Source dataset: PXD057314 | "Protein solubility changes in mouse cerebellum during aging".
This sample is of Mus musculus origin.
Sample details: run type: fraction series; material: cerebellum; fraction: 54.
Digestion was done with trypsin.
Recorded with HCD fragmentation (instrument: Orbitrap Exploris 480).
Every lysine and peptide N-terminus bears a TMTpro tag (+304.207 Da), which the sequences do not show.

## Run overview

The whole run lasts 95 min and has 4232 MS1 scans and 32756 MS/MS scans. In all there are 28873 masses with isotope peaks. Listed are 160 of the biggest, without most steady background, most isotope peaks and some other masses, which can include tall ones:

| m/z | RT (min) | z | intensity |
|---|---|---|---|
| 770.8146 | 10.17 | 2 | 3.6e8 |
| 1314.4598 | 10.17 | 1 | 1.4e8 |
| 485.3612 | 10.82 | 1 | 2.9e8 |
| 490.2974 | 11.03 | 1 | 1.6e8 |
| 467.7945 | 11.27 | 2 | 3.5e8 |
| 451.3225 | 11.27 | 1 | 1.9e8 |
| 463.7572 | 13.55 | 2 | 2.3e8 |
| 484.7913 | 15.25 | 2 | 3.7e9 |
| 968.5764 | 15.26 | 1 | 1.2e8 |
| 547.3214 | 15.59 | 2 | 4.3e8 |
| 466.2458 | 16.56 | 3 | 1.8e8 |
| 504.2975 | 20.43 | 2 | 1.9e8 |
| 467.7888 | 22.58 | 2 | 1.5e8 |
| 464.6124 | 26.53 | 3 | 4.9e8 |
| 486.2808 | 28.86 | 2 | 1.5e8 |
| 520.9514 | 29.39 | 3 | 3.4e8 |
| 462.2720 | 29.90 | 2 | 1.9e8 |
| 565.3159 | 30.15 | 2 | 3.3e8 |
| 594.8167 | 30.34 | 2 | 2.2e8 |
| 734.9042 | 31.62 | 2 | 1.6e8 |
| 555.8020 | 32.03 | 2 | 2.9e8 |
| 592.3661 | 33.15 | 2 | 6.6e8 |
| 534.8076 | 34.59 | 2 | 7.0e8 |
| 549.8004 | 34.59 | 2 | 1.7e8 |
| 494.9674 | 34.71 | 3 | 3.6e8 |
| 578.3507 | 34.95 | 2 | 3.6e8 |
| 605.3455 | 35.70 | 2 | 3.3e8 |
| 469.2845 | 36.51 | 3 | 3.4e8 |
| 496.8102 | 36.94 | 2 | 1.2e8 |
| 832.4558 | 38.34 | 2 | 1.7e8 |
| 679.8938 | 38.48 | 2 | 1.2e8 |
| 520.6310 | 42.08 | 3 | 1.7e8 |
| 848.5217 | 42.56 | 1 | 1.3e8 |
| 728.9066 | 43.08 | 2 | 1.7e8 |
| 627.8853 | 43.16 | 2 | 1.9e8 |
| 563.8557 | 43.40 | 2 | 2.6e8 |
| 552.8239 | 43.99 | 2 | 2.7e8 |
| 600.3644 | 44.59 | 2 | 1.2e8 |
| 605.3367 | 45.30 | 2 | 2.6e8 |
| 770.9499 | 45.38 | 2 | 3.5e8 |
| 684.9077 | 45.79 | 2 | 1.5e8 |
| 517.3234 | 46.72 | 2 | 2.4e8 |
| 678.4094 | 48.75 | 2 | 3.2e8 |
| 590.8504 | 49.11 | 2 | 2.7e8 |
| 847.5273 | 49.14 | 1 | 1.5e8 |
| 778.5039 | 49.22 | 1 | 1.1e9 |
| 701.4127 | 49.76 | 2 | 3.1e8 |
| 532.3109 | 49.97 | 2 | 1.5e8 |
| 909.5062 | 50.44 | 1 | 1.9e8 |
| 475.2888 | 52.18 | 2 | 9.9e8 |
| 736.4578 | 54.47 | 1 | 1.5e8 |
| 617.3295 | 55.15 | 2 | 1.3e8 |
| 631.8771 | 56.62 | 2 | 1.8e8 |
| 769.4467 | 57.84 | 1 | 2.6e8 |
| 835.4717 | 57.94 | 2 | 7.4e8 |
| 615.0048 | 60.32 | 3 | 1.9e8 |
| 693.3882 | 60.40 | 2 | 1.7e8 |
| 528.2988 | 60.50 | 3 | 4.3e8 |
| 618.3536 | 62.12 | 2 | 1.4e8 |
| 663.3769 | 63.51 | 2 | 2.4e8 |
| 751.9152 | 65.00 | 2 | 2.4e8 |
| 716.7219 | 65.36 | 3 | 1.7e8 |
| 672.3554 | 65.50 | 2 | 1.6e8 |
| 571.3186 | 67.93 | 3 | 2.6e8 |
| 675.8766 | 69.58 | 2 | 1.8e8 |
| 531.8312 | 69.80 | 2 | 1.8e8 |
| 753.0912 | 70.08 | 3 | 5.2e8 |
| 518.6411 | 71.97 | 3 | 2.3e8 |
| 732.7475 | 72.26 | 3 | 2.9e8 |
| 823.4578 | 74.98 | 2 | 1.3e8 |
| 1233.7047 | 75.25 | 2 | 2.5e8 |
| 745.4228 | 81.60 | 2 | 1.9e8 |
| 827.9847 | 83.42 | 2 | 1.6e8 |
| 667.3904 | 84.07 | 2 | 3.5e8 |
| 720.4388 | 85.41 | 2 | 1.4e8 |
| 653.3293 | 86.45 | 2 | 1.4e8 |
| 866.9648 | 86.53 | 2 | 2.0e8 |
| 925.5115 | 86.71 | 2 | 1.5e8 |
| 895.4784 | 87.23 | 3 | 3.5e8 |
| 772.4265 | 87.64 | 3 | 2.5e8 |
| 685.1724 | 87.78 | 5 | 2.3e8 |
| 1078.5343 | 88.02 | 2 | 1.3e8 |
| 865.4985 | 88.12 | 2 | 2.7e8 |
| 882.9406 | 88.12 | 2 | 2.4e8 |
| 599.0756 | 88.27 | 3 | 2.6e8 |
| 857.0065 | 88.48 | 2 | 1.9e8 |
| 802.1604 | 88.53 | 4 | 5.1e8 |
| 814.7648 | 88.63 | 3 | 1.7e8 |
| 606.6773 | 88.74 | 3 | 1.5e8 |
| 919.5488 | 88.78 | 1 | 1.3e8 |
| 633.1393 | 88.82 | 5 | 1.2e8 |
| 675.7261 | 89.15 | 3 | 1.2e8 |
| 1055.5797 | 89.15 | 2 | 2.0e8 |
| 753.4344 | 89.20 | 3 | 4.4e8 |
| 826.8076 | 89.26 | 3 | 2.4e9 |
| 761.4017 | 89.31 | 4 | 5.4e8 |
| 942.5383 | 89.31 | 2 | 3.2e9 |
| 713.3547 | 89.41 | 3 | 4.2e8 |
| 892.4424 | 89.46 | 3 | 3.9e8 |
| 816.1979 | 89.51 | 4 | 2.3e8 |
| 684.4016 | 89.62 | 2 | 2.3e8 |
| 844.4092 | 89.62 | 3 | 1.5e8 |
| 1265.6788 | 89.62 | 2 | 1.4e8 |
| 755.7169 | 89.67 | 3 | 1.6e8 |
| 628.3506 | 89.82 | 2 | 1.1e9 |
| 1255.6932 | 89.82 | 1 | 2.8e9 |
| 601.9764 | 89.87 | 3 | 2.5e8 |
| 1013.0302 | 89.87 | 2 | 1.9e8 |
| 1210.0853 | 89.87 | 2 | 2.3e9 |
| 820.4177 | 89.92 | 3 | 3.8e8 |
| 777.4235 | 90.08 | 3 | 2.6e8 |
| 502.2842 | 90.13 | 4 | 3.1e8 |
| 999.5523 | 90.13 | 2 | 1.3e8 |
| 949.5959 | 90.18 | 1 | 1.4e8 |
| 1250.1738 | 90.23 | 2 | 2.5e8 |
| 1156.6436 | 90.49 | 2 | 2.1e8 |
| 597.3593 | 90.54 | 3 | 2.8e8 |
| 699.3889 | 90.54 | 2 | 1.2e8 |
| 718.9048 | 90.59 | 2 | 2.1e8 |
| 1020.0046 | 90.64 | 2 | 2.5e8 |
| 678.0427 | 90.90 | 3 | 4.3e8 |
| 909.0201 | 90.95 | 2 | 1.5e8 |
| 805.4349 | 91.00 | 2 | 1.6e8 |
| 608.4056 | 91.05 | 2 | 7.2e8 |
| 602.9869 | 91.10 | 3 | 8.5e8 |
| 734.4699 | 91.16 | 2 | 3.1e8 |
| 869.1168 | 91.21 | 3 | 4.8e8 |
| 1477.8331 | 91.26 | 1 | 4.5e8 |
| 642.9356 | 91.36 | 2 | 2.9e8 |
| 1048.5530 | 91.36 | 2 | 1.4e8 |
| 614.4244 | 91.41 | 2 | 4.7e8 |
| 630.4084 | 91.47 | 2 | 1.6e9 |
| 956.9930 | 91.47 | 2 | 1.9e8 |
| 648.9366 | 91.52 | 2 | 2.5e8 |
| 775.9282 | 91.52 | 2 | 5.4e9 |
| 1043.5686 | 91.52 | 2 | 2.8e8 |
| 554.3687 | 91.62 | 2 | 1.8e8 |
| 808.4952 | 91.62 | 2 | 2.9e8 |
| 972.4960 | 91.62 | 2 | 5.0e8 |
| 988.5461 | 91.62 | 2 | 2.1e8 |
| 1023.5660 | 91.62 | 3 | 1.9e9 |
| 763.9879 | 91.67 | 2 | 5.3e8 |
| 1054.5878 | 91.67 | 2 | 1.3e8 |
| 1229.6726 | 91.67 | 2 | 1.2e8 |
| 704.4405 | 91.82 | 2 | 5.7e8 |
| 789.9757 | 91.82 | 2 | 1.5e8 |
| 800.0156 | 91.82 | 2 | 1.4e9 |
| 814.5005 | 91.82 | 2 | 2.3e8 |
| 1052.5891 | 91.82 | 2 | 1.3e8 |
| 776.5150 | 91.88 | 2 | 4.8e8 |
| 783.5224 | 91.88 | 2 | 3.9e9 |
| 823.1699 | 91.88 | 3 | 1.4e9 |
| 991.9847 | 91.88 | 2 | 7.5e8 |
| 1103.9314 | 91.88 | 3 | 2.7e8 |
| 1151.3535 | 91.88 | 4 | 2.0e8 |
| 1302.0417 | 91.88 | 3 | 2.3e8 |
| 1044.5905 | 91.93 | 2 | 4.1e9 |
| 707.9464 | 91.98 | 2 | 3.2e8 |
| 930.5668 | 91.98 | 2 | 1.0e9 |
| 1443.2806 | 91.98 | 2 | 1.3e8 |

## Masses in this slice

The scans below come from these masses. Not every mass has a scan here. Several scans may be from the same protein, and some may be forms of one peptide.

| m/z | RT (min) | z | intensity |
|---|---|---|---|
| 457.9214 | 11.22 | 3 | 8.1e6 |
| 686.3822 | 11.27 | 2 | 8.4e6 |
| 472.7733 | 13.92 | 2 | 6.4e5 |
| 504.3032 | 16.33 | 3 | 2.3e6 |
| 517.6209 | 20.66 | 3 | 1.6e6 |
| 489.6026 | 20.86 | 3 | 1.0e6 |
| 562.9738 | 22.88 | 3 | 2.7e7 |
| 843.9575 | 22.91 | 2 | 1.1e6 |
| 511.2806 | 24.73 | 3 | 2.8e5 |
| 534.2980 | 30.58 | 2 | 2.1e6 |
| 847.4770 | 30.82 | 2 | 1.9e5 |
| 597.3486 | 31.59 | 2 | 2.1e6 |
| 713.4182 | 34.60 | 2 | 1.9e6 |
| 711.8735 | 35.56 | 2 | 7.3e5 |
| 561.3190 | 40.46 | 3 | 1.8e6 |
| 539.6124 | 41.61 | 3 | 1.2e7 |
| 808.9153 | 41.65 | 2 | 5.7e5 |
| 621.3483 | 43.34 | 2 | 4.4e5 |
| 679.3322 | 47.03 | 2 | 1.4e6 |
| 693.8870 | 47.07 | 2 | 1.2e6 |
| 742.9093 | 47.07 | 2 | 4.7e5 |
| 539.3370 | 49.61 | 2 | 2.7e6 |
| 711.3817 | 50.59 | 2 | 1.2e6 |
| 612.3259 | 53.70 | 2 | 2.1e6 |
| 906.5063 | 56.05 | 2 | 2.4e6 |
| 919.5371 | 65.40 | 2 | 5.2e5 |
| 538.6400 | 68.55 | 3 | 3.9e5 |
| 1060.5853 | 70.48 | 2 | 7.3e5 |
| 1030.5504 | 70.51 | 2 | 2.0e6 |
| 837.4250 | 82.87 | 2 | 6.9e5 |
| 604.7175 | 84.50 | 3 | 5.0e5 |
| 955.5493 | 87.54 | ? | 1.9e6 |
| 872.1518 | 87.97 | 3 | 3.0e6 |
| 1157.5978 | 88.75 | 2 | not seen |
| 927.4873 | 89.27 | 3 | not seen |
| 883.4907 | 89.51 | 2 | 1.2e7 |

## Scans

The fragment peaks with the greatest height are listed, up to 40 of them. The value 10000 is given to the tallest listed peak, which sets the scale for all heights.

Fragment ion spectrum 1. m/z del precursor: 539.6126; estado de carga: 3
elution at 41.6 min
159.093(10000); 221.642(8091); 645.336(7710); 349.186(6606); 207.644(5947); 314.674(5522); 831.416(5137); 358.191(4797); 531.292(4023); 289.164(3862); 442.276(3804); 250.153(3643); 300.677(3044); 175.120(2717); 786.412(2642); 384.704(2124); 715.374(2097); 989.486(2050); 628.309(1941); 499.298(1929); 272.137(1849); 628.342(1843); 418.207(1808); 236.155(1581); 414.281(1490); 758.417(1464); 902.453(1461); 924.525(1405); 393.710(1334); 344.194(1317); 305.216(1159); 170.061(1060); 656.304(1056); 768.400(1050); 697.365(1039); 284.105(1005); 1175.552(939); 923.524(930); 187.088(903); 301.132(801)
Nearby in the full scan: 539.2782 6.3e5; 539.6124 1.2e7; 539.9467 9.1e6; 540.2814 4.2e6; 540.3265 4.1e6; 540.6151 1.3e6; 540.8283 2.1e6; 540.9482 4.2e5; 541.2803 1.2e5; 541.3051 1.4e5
Proposed sequence: HGESAWNLENR
Reliability: 99%
Matched peaks: 159.09 = Imm-W | 221.64 = b1++ | 645.34 = y5 | 349.19 = b4-H2O++ | 314.67 = b3++ | 831.42 = y6 | 358.19 = b4++ | 531.29 = y4 | 289.16 = y2 | 442.28 = b1 | 250.15 = b2++ | 175.12 = y1 | 786.41 = b5 | 384.70 = b5-H2O++ | 715.37 = b4 | 989.49 = y8 | 628.31 = y5-NH3 | 499.30 = b2 | 272.14 = y2-NH3 | 628.34 = b3 | 418.21 = y3 | 414.28 = a1 | 758.42 = a5 | 902.45 = y7 | 393.71 = b5++ | 305.22 = intact tag | 768.40 = b5-H2O | 697.37 = b4-H2O | 1175.55 = y10 | 301.13 = int WN

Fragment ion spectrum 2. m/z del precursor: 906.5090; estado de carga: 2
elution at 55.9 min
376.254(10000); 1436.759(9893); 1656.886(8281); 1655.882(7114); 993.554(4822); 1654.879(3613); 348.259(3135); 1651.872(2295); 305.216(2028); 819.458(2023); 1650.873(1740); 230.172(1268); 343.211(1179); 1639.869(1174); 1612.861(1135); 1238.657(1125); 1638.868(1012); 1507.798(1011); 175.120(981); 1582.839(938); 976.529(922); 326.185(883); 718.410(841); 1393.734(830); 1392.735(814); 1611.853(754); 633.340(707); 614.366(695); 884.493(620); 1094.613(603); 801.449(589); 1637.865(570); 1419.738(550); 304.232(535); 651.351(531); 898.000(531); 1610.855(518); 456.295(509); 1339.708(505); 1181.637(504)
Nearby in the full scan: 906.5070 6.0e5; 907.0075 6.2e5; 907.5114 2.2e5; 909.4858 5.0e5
Proposed sequence: APTGSTPGPQGTLPAR
Reliability: 99%
Matched peaks: 376.25 = b1 | 1436.76 = y15 | 993.55 = y10 | 348.26 = a1 | 305.22 = intact tag | 819.46 = b6 | 343.21 = y3 | 1238.66 = y13 | 175.12 = y1 | 976.53 = y10-NH3 | 326.19 = y3-NH3 | 718.41 = b5 | 614.37 = y6 | 801.45 = b6-H2O | 1419.74 = y15-NH3 | 898.00 = parent-NH3++ | 456.30 = y4 | 1339.71 = y14 | 1181.64 = y12

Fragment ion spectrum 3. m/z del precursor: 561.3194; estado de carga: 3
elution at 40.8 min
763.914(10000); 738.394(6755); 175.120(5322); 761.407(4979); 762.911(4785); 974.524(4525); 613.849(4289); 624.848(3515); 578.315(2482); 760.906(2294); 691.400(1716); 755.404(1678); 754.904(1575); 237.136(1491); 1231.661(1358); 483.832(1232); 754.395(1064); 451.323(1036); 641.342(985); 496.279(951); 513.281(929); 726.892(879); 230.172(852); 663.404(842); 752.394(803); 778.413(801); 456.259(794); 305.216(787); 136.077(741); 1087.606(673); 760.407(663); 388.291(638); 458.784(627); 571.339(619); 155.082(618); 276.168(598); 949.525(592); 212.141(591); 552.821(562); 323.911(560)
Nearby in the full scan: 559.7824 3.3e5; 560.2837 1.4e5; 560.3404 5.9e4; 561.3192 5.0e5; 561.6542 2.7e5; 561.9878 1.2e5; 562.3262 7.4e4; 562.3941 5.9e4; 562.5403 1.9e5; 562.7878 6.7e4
Proposed sequence: EGSLPRPGAGPPSR
Reliability: 99%
Matched peaks: 738.39 = y8 | 175.12 = y1 | 974.52 = y10-NH3 | 613.85 = b10++ | 624.85 = y13++ | 578.32 = b3 | 691.40 = b4 | 1231.66 = y13-NH3 | 641.34 = y7 | 496.28 = y10++ | 513.28 = y5 | 663.40 = a4 | 456.26 = y4 | 305.22 = intact tag | 1087.61 = y11-NH3 | 155.08 = int PG | 552.82 = y11++

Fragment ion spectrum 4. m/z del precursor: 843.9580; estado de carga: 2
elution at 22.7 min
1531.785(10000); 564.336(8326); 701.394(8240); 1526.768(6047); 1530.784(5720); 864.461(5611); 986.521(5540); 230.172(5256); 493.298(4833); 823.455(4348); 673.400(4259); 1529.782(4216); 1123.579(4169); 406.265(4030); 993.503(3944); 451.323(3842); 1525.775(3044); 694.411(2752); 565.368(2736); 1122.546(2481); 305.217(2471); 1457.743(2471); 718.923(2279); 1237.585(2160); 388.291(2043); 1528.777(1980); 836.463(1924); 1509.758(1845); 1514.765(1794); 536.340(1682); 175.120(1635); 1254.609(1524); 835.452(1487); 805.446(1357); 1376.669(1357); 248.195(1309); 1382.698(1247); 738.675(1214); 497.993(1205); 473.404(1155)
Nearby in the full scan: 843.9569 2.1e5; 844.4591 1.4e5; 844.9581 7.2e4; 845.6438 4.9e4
Proposed sequence: TSAHYEENK
Reliability: 99%
Matched peaks: 564.34 = b3 | 701.39 = b4 | 864.46 = b5 | 986.52 = y5 | 493.30 = b2 | 823.46 = y4 | 673.40 = a4 | 1123.58 = y6 | 406.27 = b1 | 993.50 = b6 | 451.32 = y1 | 694.41 = y3 | 565.37 = y2 | 1122.55 = b7 | 305.22 = intact tag | 836.46 = a5 | 536.34 = a3 | 835.45 = parent-NH3++ | 805.45 = y4-H2O

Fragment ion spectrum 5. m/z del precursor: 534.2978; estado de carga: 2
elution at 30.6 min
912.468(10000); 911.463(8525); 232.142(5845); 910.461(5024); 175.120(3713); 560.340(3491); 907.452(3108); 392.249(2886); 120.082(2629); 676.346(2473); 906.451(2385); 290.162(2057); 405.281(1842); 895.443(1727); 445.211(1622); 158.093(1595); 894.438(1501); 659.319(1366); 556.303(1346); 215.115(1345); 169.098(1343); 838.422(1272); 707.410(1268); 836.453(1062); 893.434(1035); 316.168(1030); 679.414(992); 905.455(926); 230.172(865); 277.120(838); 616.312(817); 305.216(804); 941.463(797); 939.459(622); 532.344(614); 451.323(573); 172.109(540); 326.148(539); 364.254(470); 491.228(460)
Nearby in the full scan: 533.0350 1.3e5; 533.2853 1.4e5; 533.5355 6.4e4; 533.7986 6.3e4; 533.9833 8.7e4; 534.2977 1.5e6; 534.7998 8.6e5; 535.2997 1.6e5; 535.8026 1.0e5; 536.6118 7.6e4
Proposed sequence: SPAFEGR
Reliability: 99%
Matched peaks: 232.14 = y2 | 175.12 = y1 | 560.34 = b3 | 392.25 = b1 | 120.08 = Imm-F | 676.35 = y6 | 445.21 = int PAFE | 158.09 = y1-NH3 | 659.32 = y6-NH3 | 215.12 = y2-NH3 | 707.41 = b4 | 836.45 = b5 | 316.17 = int PAF | 679.41 = a4 | 305.22 = intact tag | 532.34 = a3 | 364.25 = a1 | 491.23 = y4-NH3

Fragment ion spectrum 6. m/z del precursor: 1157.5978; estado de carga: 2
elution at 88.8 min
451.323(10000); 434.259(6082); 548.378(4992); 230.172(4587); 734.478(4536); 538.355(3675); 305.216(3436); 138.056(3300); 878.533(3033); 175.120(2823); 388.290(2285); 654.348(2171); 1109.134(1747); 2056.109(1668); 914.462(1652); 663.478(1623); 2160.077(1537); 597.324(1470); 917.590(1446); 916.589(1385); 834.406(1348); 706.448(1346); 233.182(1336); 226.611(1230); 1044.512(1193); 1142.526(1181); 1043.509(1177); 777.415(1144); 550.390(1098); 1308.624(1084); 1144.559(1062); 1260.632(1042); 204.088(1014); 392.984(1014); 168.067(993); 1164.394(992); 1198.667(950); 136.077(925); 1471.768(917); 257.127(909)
Proposed sequence: EYGPYETYEGSPVSK
Reliability: 99%
Matched peaks: 451.32 = y1 | 434.26 = b1 | 734.48 = y4 | 538.36 = y2 | 305.22 = intact tag | 878.53 = y6 | 654.35 = b3 | 914.46 = b5 | 597.32 = b2 | 1044.51 = b6 isotope | 1043.51 = b6 | 1144.56 = b7 | 136.08 = Imm-Y

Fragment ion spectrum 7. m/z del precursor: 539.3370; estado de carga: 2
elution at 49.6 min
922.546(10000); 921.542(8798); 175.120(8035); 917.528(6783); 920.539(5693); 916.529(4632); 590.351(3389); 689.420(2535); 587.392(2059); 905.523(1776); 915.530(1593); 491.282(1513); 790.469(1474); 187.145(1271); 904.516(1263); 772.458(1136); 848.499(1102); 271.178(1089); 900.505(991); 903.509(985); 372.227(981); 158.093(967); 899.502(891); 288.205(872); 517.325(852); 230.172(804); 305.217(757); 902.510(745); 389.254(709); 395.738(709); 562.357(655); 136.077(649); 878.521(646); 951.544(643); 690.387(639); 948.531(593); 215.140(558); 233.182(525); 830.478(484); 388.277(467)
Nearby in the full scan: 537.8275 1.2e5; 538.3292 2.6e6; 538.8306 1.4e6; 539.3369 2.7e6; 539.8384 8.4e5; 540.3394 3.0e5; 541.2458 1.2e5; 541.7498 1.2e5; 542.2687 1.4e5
Proposed sequence: GEVVTIR
Reliability: 99%
Matched peaks: 175.12 = y1 | 590.35 = b3 | 689.42 = b4 | 587.39 = y5 | 491.28 = b2 | 790.47 = b5 | 772.46 = b5-H2O | 271.18 = y2-NH3 | 372.23 = y3-NH3 | 158.09 = y1-NH3 | 288.21 = y2 | 305.22 = intact tag | 389.25 = y3 | 562.36 = a3

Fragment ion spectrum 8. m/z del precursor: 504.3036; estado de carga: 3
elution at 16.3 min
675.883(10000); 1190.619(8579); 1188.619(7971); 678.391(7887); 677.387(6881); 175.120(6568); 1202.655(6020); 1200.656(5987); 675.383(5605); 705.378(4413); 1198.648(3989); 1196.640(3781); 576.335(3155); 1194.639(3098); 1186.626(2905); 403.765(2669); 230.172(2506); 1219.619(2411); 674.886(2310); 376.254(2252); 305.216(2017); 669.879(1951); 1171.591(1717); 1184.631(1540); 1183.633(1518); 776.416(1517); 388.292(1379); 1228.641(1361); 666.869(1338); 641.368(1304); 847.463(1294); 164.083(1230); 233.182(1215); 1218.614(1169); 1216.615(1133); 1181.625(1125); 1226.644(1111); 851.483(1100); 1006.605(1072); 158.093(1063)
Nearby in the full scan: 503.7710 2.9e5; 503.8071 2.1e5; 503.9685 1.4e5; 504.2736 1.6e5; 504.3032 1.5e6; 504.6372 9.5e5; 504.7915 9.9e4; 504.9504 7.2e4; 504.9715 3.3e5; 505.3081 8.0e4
Proposed sequence: AEAEAQKR
Reliability: 99%
Matched peaks: 677.39 = a4 | 175.12 = y1 | 705.38 = b4 | 576.34 = b3 | 403.77 = y4++ | 376.25 = b1 | 305.22 = intact tag | 776.42 = b5 | 1006.61 = y6 | 158.09 = y1-NH3

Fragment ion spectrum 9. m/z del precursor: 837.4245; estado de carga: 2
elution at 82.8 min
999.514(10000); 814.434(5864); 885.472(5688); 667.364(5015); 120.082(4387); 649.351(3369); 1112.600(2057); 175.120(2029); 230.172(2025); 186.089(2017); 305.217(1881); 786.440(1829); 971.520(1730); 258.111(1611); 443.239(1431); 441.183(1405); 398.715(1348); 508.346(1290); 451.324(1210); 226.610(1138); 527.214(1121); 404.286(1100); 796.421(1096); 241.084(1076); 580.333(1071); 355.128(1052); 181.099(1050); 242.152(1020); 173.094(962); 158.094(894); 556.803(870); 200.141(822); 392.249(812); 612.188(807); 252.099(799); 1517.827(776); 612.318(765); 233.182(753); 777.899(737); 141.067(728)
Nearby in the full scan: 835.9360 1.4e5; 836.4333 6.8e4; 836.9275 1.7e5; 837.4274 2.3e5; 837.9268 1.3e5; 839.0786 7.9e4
Proposed sequence: SSTSFANIQENAT
Reliability: 99%
Matched peaks: 999.51 = b7 | 814.43 = b5 | 885.47 = b6 | 667.36 = b4 | 120.08 = Imm-F | 649.35 = b4-H2O | 1112.60 = b8 | 186.09 = int AN | 305.22 = intact tag | 786.44 = a5 | 971.52 = a7 | 258.11 = int QE | 796.42 = b5-H2O | 580.33 = b3 | 242.15 = int IQ | 173.09 = y2-H2O | 158.09 = int AN-CO | 392.25 = b1

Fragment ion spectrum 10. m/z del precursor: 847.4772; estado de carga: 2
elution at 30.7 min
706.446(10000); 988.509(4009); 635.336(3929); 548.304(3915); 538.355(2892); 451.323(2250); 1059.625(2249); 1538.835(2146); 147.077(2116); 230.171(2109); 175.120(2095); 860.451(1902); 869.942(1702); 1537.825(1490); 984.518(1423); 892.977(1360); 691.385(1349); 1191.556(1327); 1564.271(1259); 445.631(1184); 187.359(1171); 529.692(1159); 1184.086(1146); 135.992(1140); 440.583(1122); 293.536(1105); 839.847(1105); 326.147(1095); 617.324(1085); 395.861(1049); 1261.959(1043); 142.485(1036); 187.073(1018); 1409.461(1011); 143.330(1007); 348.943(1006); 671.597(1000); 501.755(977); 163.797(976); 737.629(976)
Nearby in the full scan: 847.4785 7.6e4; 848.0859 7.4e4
Proposed sequence: NESPGAQPASK
Reliability: 99%
Matched peaks: 706.45 = y4 | 988.51 = b7 | 635.34 = b3 | 548.30 = b2 | 538.36 = y2 | 451.32 = y1 | 1059.63 = y8 | 860.45 = b6 | 617.32 = b3-H2O

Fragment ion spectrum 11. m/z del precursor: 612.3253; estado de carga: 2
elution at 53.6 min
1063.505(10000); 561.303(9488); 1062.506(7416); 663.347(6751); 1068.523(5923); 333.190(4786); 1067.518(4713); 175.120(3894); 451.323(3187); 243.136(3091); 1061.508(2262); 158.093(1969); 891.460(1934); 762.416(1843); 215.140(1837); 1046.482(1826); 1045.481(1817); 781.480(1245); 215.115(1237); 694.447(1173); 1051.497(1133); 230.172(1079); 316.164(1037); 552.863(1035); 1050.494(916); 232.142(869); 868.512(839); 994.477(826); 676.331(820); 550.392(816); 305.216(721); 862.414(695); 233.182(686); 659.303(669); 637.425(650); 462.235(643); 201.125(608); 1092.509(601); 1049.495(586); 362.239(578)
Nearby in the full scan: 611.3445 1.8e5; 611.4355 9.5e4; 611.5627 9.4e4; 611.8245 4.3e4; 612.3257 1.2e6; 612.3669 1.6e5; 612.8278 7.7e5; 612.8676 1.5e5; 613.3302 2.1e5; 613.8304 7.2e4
Proposed sequence: GWDVETGR
Reliability: 99%
Matched peaks: 561.30 = y5 | 663.35 = b3 | 333.19 = y3 | 175.12 = y1 | 158.09 = y1-NH3 | 891.46 = b5 | 762.42 = b4 | 215.12 = y2-NH3 | 316.16 = y3-NH3 | 232.14 = y2 | 676.33 = y6 | 305.22 = intact tag | 862.41 = y7 | 659.30 = y6-NH3 | 462.24 = y4 | 362.24 = b1

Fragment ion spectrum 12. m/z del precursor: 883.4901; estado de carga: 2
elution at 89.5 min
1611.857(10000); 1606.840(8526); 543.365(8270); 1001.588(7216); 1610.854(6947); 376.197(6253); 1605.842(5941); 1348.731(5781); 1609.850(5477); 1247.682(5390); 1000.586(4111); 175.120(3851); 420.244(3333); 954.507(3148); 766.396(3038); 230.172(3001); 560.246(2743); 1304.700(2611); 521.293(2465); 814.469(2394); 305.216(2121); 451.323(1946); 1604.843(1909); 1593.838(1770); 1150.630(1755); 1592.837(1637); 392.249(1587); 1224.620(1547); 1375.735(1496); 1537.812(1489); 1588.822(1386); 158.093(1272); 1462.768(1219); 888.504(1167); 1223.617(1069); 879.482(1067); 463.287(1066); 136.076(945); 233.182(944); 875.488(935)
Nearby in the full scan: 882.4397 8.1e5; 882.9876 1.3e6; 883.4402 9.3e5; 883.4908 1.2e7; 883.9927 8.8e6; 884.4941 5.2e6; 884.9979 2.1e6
Proposed sequence: SASTDLGTADVVLGR
Reliability: 90%
Matched peaks: 543.37 = y5 | 1000.59 = y10 | 175.12 = y1 | 766.40 = b5 | 305.22 = intact tag | 392.25 = b1 | 1224.62 = b10 isotope | 158.09 = y1-NH3 | 1223.62 = b10 | 879.48 = b6 | 463.29 = b2

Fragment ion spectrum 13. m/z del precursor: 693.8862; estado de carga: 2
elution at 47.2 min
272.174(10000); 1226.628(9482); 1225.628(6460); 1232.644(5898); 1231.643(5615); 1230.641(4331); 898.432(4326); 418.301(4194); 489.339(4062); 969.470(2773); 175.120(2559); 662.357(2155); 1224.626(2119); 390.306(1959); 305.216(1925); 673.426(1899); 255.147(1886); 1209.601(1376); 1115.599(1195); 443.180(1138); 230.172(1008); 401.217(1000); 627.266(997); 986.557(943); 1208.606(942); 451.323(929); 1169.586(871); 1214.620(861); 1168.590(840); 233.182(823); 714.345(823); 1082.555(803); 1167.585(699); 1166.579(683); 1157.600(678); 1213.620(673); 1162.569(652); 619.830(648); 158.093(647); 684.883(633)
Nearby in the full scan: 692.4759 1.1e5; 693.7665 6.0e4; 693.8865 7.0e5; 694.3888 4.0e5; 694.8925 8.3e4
Proposed sequence: LAPSPSEEPR
Reliability: 99%
Matched peaks: 272.17 = y2 | 898.43 = y8 | 418.30 = b1 | 489.34 = b2 | 969.47 = y9 | 175.12 = y1 | 390.31 = a1 | 305.22 = intact tag | 673.43 = b4 | 255.15 = y2-NH3 | 1115.60 = b8 | 443.18 = int PSEE | 401.22 = y3 | 627.27 = int PSPSEE | 986.56 = b7 | 714.35 = y6 | 158.09 = y1-NH3 | 684.88 = parent-H2O++

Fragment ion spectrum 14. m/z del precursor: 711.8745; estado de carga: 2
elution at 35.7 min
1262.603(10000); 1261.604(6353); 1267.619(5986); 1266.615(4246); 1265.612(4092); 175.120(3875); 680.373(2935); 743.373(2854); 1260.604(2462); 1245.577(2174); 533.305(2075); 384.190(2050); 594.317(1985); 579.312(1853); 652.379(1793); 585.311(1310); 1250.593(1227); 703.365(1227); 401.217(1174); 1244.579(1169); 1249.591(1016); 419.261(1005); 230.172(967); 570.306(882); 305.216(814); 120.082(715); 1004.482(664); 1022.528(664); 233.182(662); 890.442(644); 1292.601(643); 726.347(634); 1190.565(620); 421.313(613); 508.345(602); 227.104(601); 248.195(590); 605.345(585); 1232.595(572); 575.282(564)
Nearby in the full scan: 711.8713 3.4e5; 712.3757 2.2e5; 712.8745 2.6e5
Proposed sequence: NNFPASSPER
Reliability: 99%
Matched peaks: 175.12 = y1 | 680.37 = b3 | 743.37 = y7 | 533.31 = b2 | 384.19 = y3-NH3 | 652.38 = a3 | 703.37 = parent-NH3++ | 401.22 = y3 | 419.26 = b1 | 305.22 = intact tag | 120.08 = Imm-F | 1004.48 = y9 | 1022.53 = b7 | 890.44 = y8 | 726.35 = y7-NH3 | 575.28 = y5

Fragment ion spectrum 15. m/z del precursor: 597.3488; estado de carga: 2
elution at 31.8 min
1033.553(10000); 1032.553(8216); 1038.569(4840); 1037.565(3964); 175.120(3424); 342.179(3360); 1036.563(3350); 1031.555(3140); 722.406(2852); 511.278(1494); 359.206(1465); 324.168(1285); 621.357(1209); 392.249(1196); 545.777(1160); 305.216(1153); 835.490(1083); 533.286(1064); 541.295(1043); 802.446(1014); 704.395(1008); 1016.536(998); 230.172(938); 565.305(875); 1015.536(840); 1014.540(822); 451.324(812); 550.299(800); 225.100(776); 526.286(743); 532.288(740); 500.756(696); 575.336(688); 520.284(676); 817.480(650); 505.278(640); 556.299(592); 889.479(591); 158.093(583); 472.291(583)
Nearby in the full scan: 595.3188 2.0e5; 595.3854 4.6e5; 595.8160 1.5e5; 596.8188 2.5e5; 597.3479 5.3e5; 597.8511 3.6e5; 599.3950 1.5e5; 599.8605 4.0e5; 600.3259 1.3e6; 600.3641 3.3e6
Proposed sequence: SASATLPSR
Reliability: 99%
Matched peaks: 175.12 = y1 | 342.18 = y3-NH3 | 722.41 = b5 | 359.21 = y3 | 621.36 = b4 | 392.25 = b1 | 305.22 = intact tag | 835.49 = b6 | 802.45 = y8 | 704.40 = b5-H2O | 817.48 = b6-H2O | 158.09 = y1-NH3 | 472.29 = y4

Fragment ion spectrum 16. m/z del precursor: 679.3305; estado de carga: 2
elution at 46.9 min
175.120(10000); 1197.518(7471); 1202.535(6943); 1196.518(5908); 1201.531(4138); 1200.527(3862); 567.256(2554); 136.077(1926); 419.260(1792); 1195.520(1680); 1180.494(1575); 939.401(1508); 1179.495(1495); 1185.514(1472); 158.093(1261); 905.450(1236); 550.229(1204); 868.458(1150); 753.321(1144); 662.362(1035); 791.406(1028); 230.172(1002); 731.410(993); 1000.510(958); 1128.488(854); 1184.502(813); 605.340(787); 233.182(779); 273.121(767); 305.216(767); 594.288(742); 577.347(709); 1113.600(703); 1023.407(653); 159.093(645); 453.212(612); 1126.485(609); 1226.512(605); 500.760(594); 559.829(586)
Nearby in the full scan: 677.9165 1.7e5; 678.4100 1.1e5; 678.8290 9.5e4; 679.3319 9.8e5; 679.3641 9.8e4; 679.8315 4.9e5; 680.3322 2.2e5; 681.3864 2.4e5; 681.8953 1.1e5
Proposed sequence: NWGENYDR
Reliability: 99%
Matched peaks: 175.12 = y1 | 567.26 = y4 | 136.08 = Imm-Y | 419.26 = b1 | 939.40 = y7 | 158.09 = y1-NH3 | 905.45 = b5 | 550.23 = y4-NH3 | 753.32 = y6 | 662.36 = b3 | 791.41 = b4 | 605.34 = b2 | 273.12 = y2-NH3 | 305.22 = intact tag | 577.35 = a2 | 159.09 = Imm-W | 453.21 = y3

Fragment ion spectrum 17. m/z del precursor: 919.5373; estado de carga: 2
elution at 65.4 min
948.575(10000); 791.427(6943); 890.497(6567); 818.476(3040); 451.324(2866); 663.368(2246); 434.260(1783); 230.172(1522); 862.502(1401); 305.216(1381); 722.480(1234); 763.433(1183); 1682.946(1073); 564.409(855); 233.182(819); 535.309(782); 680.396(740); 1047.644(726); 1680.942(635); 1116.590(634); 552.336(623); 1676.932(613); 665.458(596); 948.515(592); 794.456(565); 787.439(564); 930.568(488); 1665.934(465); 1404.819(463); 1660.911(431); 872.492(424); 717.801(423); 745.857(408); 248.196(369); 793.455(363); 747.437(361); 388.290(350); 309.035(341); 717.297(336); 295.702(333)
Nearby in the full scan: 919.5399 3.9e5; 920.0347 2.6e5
Proposed sequence: ETQQVPEGTLK
Reliability: 99%
Matched peaks: 948.58 = y6 | 791.43 = b4 | 890.50 = b5 | 451.32 = y1 | 663.37 = b3 | 434.26 = b1 | 862.50 = a5 | 305.22 = intact tag | 722.48 = y4 | 763.43 = a4 | 564.41 = y2 | 535.31 = b2 | 1047.64 = y7 | 1116.59 = b7 | 665.46 = y3 | 930.57 = y6-H2O | 1404.82 = y10 | 872.49 = b5-H2O

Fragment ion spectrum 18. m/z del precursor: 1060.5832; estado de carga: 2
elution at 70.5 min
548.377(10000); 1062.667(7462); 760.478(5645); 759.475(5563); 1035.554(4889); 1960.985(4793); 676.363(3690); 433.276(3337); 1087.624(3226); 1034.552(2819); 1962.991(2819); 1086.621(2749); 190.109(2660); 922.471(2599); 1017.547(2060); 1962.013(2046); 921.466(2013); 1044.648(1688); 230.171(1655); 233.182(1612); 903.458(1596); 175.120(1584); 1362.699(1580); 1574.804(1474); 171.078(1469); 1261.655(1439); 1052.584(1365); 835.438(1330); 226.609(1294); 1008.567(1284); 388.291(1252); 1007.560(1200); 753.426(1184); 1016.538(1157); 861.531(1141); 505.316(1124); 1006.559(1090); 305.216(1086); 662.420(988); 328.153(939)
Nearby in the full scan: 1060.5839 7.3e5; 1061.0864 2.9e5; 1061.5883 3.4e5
Proposed sequence: QAGDGTSLPETPNPK
Reliability: 99%
Matched peaks: 548.38 = y2 | 759.48 = y4 | 676.36 = b4 | 433.28 = b1 | 1087.62 = y7 isotope | 1034.55 = b8 | 1086.62 = y7 | 921.47 = b7 | 903.46 = b7-H2O | 835.44 = y14-H2O++ | 1008.57 = a8 2nd isotope | 1007.56 = a8 isotope | 1016.54 = b8-H2O | 1006.56 = a8 | 305.22 = intact tag | 662.42 = y3 | 328.15 = int PET

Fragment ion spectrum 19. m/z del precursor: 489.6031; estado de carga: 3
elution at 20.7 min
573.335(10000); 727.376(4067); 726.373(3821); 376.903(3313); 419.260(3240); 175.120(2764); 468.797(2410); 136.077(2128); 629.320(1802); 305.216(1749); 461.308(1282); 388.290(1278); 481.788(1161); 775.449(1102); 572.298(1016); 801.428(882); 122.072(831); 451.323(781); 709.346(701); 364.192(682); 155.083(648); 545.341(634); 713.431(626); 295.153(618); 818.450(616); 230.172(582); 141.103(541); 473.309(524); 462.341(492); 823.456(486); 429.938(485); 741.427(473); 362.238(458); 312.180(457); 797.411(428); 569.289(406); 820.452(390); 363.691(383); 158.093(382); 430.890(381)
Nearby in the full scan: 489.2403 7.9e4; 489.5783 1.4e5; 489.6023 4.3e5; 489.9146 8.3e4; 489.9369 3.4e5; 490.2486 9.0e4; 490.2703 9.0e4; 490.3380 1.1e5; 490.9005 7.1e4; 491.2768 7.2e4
Proposed sequence: GGPGPAPGPYHR
Reliability: 99%
Matched peaks: 573.34 = b4 | 726.37 = y6 | 419.26 = b2 | 175.12 = y1 | 136.08 = Imm-Y | 629.32 = y5 | 305.22 = intact tag | 572.30 = y4 | 709.35 = y6-NH3 | 155.08 = int GP | 545.34 = a4 | 713.43 = a6 | 295.15 = y2-NH3 | 741.43 = b6 | 362.24 = b1 | 312.18 = y2 | 797.41 = y7 | 363.69 = y6++ | 158.09 = y1-NH3

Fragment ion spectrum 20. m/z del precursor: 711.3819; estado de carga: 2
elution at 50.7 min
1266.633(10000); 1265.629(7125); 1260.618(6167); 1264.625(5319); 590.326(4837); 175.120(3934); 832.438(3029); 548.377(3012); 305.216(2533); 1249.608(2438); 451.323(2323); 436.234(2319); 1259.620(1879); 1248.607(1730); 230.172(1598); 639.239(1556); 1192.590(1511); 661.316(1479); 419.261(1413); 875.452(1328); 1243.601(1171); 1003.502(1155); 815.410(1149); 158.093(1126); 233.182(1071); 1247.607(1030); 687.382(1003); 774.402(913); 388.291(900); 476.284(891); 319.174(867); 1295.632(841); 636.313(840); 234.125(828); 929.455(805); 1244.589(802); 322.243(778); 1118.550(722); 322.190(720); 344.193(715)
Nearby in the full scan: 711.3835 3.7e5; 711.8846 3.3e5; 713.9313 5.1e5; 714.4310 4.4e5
Proposed sequence: NGNPVAENFR
Reliability: 99%
Matched peaks: 590.33 = b3 | 175.12 = y1 | 832.44 = y7 | 305.22 = intact tag | 436.23 = y3 | 419.26 = b1 | 1003.50 = y9 | 815.41 = y7-NH3 | 158.09 = y1-NH3 | 687.38 = b4 | 476.28 = b2 | 636.31 = y5 | 929.46 = y8-NH3 | 322.19 = y2

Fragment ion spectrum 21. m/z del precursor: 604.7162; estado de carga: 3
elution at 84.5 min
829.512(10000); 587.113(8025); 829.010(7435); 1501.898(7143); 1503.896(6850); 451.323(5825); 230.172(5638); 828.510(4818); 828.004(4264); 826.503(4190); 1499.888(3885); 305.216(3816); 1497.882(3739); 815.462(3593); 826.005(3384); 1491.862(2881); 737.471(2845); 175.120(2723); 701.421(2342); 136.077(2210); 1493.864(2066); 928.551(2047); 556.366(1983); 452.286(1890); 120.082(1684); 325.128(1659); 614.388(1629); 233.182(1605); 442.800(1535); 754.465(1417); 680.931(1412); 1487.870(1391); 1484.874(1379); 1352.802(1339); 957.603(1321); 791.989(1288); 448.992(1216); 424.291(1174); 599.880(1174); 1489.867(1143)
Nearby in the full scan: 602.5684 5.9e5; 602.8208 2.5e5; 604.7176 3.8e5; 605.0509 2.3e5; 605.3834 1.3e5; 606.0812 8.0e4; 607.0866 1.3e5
Proposed sequence: FKLNSYK
Reliability: 99%
Matched peaks: 451.32 = y1 | 305.22 = intact tag | 815.46 = y4 | 701.42 = y3 | 136.08 = Imm-Y | 928.55 = y5 | 556.37 = b4++ | 452.29 = b1 | 120.08 = Imm-F | 614.39 = y2 | 442.80 = b2++ | 680.93 = y6++ | 424.29 = a1 | 599.88 = b5++

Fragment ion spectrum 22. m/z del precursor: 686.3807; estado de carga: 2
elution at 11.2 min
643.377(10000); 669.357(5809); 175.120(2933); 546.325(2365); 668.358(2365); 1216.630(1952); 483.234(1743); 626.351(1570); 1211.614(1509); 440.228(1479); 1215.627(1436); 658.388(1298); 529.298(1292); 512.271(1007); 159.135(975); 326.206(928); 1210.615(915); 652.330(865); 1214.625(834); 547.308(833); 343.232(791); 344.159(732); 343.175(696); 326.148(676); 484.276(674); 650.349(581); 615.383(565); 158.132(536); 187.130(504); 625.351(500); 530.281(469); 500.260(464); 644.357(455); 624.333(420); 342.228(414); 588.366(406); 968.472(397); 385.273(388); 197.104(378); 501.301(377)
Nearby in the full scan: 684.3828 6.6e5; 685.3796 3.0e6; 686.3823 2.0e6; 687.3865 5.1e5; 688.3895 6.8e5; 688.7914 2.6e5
Proposed sequence: VSNVNHNQR
Reliability: 90%
Matched peaks: 175.12 = y1 | 326.15 = y5-NH3++ | 968.47 = y8

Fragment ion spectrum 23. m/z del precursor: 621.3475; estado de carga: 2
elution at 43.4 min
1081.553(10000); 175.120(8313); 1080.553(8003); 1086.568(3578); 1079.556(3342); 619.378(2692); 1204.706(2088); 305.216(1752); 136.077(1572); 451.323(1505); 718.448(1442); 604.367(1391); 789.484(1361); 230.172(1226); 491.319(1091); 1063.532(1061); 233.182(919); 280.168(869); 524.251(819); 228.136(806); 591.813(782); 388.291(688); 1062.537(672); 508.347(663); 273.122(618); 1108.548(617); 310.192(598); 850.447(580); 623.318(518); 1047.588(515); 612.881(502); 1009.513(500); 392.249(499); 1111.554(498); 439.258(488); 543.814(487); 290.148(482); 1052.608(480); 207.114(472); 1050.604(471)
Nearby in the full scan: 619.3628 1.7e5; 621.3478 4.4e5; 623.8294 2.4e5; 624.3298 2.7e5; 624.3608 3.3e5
Proposed sequence: SVQVAYDR
Reliability: 99%
Matched peaks: 175.12 = y1 | 619.38 = b3 | 305.22 = intact tag | 136.08 = Imm-Y | 718.45 = b4 | 789.48 = b5 | 491.32 = b2 | 524.25 = y4 | 273.12 = y2-NH3 | 850.45 = y7 | 623.32 = y5 | 392.25 = b1 | 290.15 = y2

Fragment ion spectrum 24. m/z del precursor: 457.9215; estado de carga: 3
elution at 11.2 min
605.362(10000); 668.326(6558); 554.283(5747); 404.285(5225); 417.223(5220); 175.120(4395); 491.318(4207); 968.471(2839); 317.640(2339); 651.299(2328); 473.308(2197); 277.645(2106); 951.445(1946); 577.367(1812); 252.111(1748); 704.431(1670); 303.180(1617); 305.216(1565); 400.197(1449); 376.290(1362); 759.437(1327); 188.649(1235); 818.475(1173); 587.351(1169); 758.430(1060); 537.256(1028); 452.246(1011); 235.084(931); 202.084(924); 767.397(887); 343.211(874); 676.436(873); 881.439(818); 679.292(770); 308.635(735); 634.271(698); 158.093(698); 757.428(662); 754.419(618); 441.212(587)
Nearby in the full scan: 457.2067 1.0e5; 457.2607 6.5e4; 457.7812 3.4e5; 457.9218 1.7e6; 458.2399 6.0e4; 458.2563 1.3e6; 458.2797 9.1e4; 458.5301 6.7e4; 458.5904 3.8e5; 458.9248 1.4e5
Proposed sequence: VSNVNHNQR
Reliability: 99%
Matched peaks: 605.36 = b3 | 668.33 = y5 | 554.28 = y4 | 404.29 = b1 | 417.22 = y3 | 175.12 = y1 | 491.32 = b2 | 968.47 = y8 | 651.30 = y5-NH3 | 473.31 = b2-H2O | 277.65 = y4++ | 951.45 = y8-NH3 | 577.37 = a3 | 252.11 = int NH | 704.43 = b4 | 303.18 = y2 | 305.22 = intact tag | 400.20 = y3-NH3 | 376.29 = a1 | 818.48 = b5 | 587.35 = b3-H2O | 537.26 = y4-NH3 | 452.25 = parent-NH3+++ | 202.08 = int SN | 767.40 = y6 | 676.44 = a4 | 881.44 = y7 | 158.09 = y1-NH3

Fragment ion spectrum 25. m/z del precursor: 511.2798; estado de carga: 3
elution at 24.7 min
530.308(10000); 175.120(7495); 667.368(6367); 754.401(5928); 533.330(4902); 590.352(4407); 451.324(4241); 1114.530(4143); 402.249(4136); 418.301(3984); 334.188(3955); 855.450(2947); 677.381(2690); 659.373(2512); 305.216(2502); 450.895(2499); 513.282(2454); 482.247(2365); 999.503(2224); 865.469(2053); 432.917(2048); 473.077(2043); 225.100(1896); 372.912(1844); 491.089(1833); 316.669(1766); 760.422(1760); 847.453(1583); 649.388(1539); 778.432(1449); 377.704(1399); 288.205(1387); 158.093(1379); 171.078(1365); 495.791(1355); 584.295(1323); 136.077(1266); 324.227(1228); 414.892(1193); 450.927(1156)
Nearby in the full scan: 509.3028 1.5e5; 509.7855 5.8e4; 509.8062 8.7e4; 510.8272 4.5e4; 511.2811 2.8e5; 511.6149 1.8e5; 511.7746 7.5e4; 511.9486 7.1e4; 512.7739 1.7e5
Proposed sequence: LDGSTSHQNLR
Reliability: 99%
Matched peaks: 530.31 = y4 | 175.12 = y1 | 667.37 = y5 | 754.40 = y6 | 533.33 = b2 | 590.35 = b3 | 1114.53 = y10 | 402.25 = y3 | 418.30 = b1 | 334.19 = y5++ | 855.45 = y7 | 677.38 = b4 | 659.37 = b4-H2O | 305.22 = intact tag | 513.28 = y4-NH3 | 999.50 = y9 | 865.47 = b6 | 225.10 = int SH | 760.42 = b5-H2O | 847.45 = b6-H2O | 649.39 = a4 | 778.43 = b5 | 377.70 = y6++ | 288.21 = y2 | 158.09 = y1-NH3

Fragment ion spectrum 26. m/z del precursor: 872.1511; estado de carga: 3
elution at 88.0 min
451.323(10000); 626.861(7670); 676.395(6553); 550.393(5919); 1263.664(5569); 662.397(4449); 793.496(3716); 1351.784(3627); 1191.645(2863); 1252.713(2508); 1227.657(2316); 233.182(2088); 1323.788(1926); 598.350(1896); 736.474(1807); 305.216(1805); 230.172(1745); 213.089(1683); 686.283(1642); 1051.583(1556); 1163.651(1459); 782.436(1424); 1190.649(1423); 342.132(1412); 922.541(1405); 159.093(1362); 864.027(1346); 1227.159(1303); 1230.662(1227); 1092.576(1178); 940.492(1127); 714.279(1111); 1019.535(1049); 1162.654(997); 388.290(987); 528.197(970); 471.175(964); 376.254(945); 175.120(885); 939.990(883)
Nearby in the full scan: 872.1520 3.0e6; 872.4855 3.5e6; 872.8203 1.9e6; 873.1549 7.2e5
Proposed sequence: AKEEEGVPDEEGWVK
Reliability: 99%
Matched peaks: 451.32 = y1 | 626.86 = b6++ | 676.40 = b7++ | 550.39 = y2 | 1263.66 = y8 | 793.50 = y4 | 1351.78 = b7 | 1252.71 = b6 | 1323.79 = a7 | 598.35 = b5++ | 736.47 = y3 | 305.22 = intact tag | 213.09 = int PD | 1051.58 = y6 | 782.44 = b9++ | 342.13 = int PDE | 922.54 = y5 | 159.09 = Imm-W | 940.49 = b12++ isotope | 714.28 = int PDEEGW | 528.20 = int PDEEG | 471.18 = int PDEE | 376.25 = b1 | 939.99 = b12++

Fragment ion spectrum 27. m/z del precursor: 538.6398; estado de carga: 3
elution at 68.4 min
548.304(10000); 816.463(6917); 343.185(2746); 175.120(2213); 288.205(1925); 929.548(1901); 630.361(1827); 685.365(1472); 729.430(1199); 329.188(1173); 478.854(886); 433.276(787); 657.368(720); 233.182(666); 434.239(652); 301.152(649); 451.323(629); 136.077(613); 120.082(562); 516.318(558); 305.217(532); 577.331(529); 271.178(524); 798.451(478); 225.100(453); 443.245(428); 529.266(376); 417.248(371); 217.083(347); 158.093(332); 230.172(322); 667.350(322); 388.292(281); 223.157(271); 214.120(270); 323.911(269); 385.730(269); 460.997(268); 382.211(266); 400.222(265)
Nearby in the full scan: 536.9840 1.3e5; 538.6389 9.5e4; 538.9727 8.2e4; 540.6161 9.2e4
Proposed sequence: GADHISVNVELR
Reliability: 99%
Matched peaks: 548.30 = b3 | 816.46 = y7 | 343.19 = b4++ | 175.12 = y1 | 288.21 = y2 | 929.55 = y8 | 630.36 = y5 | 685.37 = b4 | 729.43 = y6 | 433.28 = b2 | 657.37 = a4 | 434.24 = b6-H2O++ | 301.15 = int SVN | 516.32 = y4 | 305.22 = intact tag | 271.18 = y2-NH3 | 798.45 = b5 | 443.25 = b6++ | 417.25 = y3 | 158.09 = y1-NH3 | 667.35 = b4-H2O | 214.12 = int VN | 400.22 = y3-NH3

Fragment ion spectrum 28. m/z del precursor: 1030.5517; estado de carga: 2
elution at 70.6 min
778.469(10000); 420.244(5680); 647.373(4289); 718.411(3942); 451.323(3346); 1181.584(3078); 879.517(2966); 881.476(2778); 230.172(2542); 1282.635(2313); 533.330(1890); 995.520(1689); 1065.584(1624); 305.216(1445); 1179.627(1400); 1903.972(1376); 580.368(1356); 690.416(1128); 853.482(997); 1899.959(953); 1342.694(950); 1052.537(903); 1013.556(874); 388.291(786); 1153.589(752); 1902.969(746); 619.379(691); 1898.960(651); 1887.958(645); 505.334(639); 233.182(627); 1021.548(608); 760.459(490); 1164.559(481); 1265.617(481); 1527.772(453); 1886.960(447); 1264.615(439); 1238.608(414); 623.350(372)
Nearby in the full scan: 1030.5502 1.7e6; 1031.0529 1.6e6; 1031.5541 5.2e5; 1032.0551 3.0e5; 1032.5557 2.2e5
Proposed sequence: DINAYNGETPTEK
Reliability: 99%
Matched peaks: 778.47 = y4 | 420.24 = b1 | 647.37 = b3 | 718.41 = b4 | 451.32 = y1 | 1181.58 = b8 | 879.52 = y5 | 881.48 = b5 | 1282.64 = b9 | 533.33 = b2 | 995.52 = b6 | 1065.58 = y7 | 305.22 = intact tag | 1179.63 = y8 | 580.37 = y2 | 690.42 = a4 | 853.48 = a5 | 1342.69 = y9 | 1052.54 = b7 | 1153.59 = a8 | 619.38 = a3 | 505.33 = a2 | 1021.55 = parent-H2O++ | 760.46 = y4-H2O | 1164.56 = b8-NH3 | 1265.62 = b9-NH3 | 1527.77 = y11 | 1264.62 = b9-H2O

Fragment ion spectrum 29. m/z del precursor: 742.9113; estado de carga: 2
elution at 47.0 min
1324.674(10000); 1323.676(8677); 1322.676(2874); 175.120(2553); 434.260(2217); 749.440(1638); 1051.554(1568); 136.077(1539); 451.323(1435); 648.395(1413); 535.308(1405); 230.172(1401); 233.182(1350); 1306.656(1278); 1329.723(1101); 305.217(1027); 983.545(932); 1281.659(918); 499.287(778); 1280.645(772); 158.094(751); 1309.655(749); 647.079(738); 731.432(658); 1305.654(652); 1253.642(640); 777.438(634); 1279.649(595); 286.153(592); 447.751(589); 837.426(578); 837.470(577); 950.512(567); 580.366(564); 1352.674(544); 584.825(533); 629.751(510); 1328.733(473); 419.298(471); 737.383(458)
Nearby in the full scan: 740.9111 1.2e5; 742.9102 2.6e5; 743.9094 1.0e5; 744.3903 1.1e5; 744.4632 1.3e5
Proposed sequence: ETLTYAQAQR
Reliability: 99%
Matched peaks: 175.12 = y1 | 434.26 = b1 | 749.44 = b4 | 1051.55 = y9 | 136.08 = Imm-Y | 648.40 = b3 | 535.31 = b2 | 305.22 = intact tag | 983.55 = b6 | 158.09 = y1-NH3 | 731.43 = b4-H2O | 286.15 = y2-NH3 | 837.43 = y7 | 950.51 = y8

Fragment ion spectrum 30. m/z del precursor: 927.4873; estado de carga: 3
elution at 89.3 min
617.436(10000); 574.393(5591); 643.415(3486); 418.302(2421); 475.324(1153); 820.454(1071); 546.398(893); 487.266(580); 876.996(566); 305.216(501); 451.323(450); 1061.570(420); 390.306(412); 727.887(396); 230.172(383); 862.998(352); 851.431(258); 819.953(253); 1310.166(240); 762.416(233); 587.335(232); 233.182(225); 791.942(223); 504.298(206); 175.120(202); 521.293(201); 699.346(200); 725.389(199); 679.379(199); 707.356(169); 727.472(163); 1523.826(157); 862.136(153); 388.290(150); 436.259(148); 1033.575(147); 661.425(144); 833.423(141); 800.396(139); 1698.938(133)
Proposed sequence: TDGEWVGDKAEALTPDSQPR
Reliability: 90%
Matched peaks: 487.27 = y4 | 305.22 = intact tag | 175.12 = y1 | 521.29 = b2 | 699.35 = y6 | 707.36 = b4 | 800.40 = y7

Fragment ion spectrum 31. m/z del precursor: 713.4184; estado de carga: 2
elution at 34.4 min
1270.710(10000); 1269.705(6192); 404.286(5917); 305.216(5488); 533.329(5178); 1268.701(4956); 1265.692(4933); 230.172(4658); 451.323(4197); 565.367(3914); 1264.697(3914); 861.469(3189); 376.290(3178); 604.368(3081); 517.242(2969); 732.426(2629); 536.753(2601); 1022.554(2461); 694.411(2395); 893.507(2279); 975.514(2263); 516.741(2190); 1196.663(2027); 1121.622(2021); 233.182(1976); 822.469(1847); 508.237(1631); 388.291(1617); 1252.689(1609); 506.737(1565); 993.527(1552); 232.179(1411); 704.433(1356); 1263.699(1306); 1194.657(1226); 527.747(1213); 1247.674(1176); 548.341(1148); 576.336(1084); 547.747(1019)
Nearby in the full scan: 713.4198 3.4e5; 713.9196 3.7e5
Proposed sequence: VEAQENK
Reliability: 99%
Matched peaks: 404.29 = b1 | 305.22 = intact tag | 533.33 = b2 | 451.32 = y1 | 565.37 = y2 | 861.47 = b5 | 376.29 = a1 | 604.37 = b3 | 732.43 = b4 | 1022.55 = y6 | 694.41 = y3 | 893.51 = y5 | 975.51 = b6 | 822.47 = y4 | 704.43 = a4 | 548.34 = y2-NH3

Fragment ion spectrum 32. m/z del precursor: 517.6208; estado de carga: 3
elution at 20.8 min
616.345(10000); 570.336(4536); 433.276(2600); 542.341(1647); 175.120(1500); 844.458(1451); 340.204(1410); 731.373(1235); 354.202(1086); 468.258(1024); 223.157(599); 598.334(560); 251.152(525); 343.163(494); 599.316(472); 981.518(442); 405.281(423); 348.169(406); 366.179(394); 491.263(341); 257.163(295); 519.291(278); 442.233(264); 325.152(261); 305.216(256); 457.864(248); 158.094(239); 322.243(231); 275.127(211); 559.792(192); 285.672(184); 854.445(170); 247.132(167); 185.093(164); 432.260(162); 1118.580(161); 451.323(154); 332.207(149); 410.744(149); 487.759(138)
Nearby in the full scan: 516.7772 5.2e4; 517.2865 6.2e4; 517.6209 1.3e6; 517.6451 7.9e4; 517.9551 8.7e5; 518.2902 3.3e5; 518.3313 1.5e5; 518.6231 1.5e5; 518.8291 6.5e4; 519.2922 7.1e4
Proposed sequence: QHHLDPSSAVR
Reliability: 99%
Matched peaks: 616.35 = y6 | 570.34 = b2 | 433.28 = b1 | 542.34 = a2 | 175.12 = y1 | 844.46 = y8 | 731.37 = y7 | 354.20 = b3++ | 468.26 = b5++ | 223.16 = int HL-CO | 598.33 = y6-H2O | 251.15 = int HL | 343.16 = int PSSA | 599.32 = y6-NH3 | 981.52 = y9 | 405.28 = a1 | 366.18 = int HLD | 491.26 = y9++ | 257.16 = y2-NH3 | 519.29 = y5 | 442.23 = int PSSAV | 305.22 = intact tag | 158.09 = y1-NH3 | 275.13 = int HH | 559.79 = y10++ | 285.67 = b2++ | 247.13 = int HH-CO | 185.09 = int PS | 432.26 = y4 | 1118.58 = y10 | 410.74 = b4++

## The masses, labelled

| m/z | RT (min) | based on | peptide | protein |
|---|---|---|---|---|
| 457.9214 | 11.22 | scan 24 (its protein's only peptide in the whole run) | VSNVNHNQR | Mrpl2 (rests on one peptide) |
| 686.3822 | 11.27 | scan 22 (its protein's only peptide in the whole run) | VSNVNHNQR | Mrpl2 (rests on one peptide) |
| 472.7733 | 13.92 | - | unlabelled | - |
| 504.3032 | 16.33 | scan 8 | AEAEAQKR | Lmo7 |
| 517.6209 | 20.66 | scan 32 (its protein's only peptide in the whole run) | QHHLDPSSAVR | Rims2 (rests on one peptide) |
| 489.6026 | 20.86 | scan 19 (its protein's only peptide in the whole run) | GGPGPAPGPYHR | Ppp1r10 (rests on one peptide) |
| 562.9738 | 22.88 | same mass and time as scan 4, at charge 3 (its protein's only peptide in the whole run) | TSAHYEENK | Cyfip1 (or a close relative) (rests on one peptide) |
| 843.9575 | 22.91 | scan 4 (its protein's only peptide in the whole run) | TSAHYEENK | Cyfip1 (or a close relative) (rests on one peptide) |
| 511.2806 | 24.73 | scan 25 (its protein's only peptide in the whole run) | LDGSTSHQNLR | Fsd1 (rests on one peptide) |
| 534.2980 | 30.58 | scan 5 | SPAFEGR | Dido1 |
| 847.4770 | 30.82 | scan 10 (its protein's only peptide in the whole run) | NESPGAQPASK | Rgs3 (rests on one peptide) |
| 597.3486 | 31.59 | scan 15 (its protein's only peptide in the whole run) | SASATLPSR | Riox1 (rests on one peptide) |
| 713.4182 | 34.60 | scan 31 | VEAQENK | Ppp1r13b |
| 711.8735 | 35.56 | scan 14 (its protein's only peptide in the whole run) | NNFPASSPER | Unc13a (rests on one peptide) |
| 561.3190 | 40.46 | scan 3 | EGSLPRPGAGPPSR | Ppp1r13b |
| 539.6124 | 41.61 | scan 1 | HGESAWNLENR | Pgam1 |
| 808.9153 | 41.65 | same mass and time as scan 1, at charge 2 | HGESAWNLENR | Pgam1 |
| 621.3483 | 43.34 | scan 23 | SVQVAYDR | Brpf3 |
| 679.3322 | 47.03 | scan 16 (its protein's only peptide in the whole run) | NWGENYDR | Mfsd5 (rests on one peptide) |
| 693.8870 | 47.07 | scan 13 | LAPSPSEEPR | Lmo7 |
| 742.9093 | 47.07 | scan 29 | ETLTYAQAQR | Brpf3 (or a close relative) |
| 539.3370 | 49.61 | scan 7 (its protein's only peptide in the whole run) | GEVVTIR | Tmed8 (rests on one peptide) |
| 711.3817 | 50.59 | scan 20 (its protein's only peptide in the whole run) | NGNPVAENFR | Ptgr2 (rests on one peptide) |
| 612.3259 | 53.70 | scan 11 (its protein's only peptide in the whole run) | GWDVETGR | Mib2 (rests on one peptide) |
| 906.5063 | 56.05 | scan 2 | APTGSTPGPQGTLPAR | Dido1 |
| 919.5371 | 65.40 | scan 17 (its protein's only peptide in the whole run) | ETQQVPEGTLK | Nepro (rests on one peptide) |
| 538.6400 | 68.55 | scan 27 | GADHISVNVELR | Plxnb1 |
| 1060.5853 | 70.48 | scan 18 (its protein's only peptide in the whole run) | QAGDGTSLPETPNPK | Grid2ip (rests on one peptide) |
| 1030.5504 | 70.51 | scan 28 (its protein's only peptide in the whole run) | DINAYNGETPTEK | Prdx6 (rests on one peptide) |
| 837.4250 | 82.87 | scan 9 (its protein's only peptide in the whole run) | SSTSFANIQENAT | Ostm1 (rests on one peptide) |
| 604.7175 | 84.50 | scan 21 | FKLNSYK | Sin3a |
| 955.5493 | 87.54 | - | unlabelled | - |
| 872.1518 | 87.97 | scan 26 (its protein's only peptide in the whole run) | AKEEEGVPDEEGWVK | Rrp7a (rests on one peptide) |
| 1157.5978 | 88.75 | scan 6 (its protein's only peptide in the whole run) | EYGPYETYEGSPVSK | Rrm1 (rests on one peptide) |
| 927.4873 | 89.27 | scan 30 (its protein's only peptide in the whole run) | TDGEWVGDKAEALTPDSQPR | Zbtb4 (rests on one peptide) |
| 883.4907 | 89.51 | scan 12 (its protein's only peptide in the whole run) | SASTDLGTADVVLGR | R3hdm2 (rests on one peptide) |

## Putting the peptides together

- Scans 2 and 5: 2 peptides of Death-inducer obliterator 1 (Dido1, Q8C9B9). These scans cover residues 1574-1589 and 2092-2098 of its 2256 residues.
- Scans 3 and 31: 2 peptides of Apoptosis-stimulating of p53 protein 1 (Ppp1r13b, Q62415). These scans cover residues 183-189 and 482-495 of its 1087 residues.
- Scans 8 and 13: 2 peptides of LIM domain only 7 (Lmo7, A0AAQ4VMW3). These scans cover residues 819-828 and 1403-1410 of its 1713 residues.
- Scans 23 and 29: 2 peptides of Bromodomain and PHD finger-containing protein 3 (Brpf3, B2KF05). These scans cover residues 30-39 and 1177-1184 of its 1204 residues. 1 of the peptides could also come from a close relative.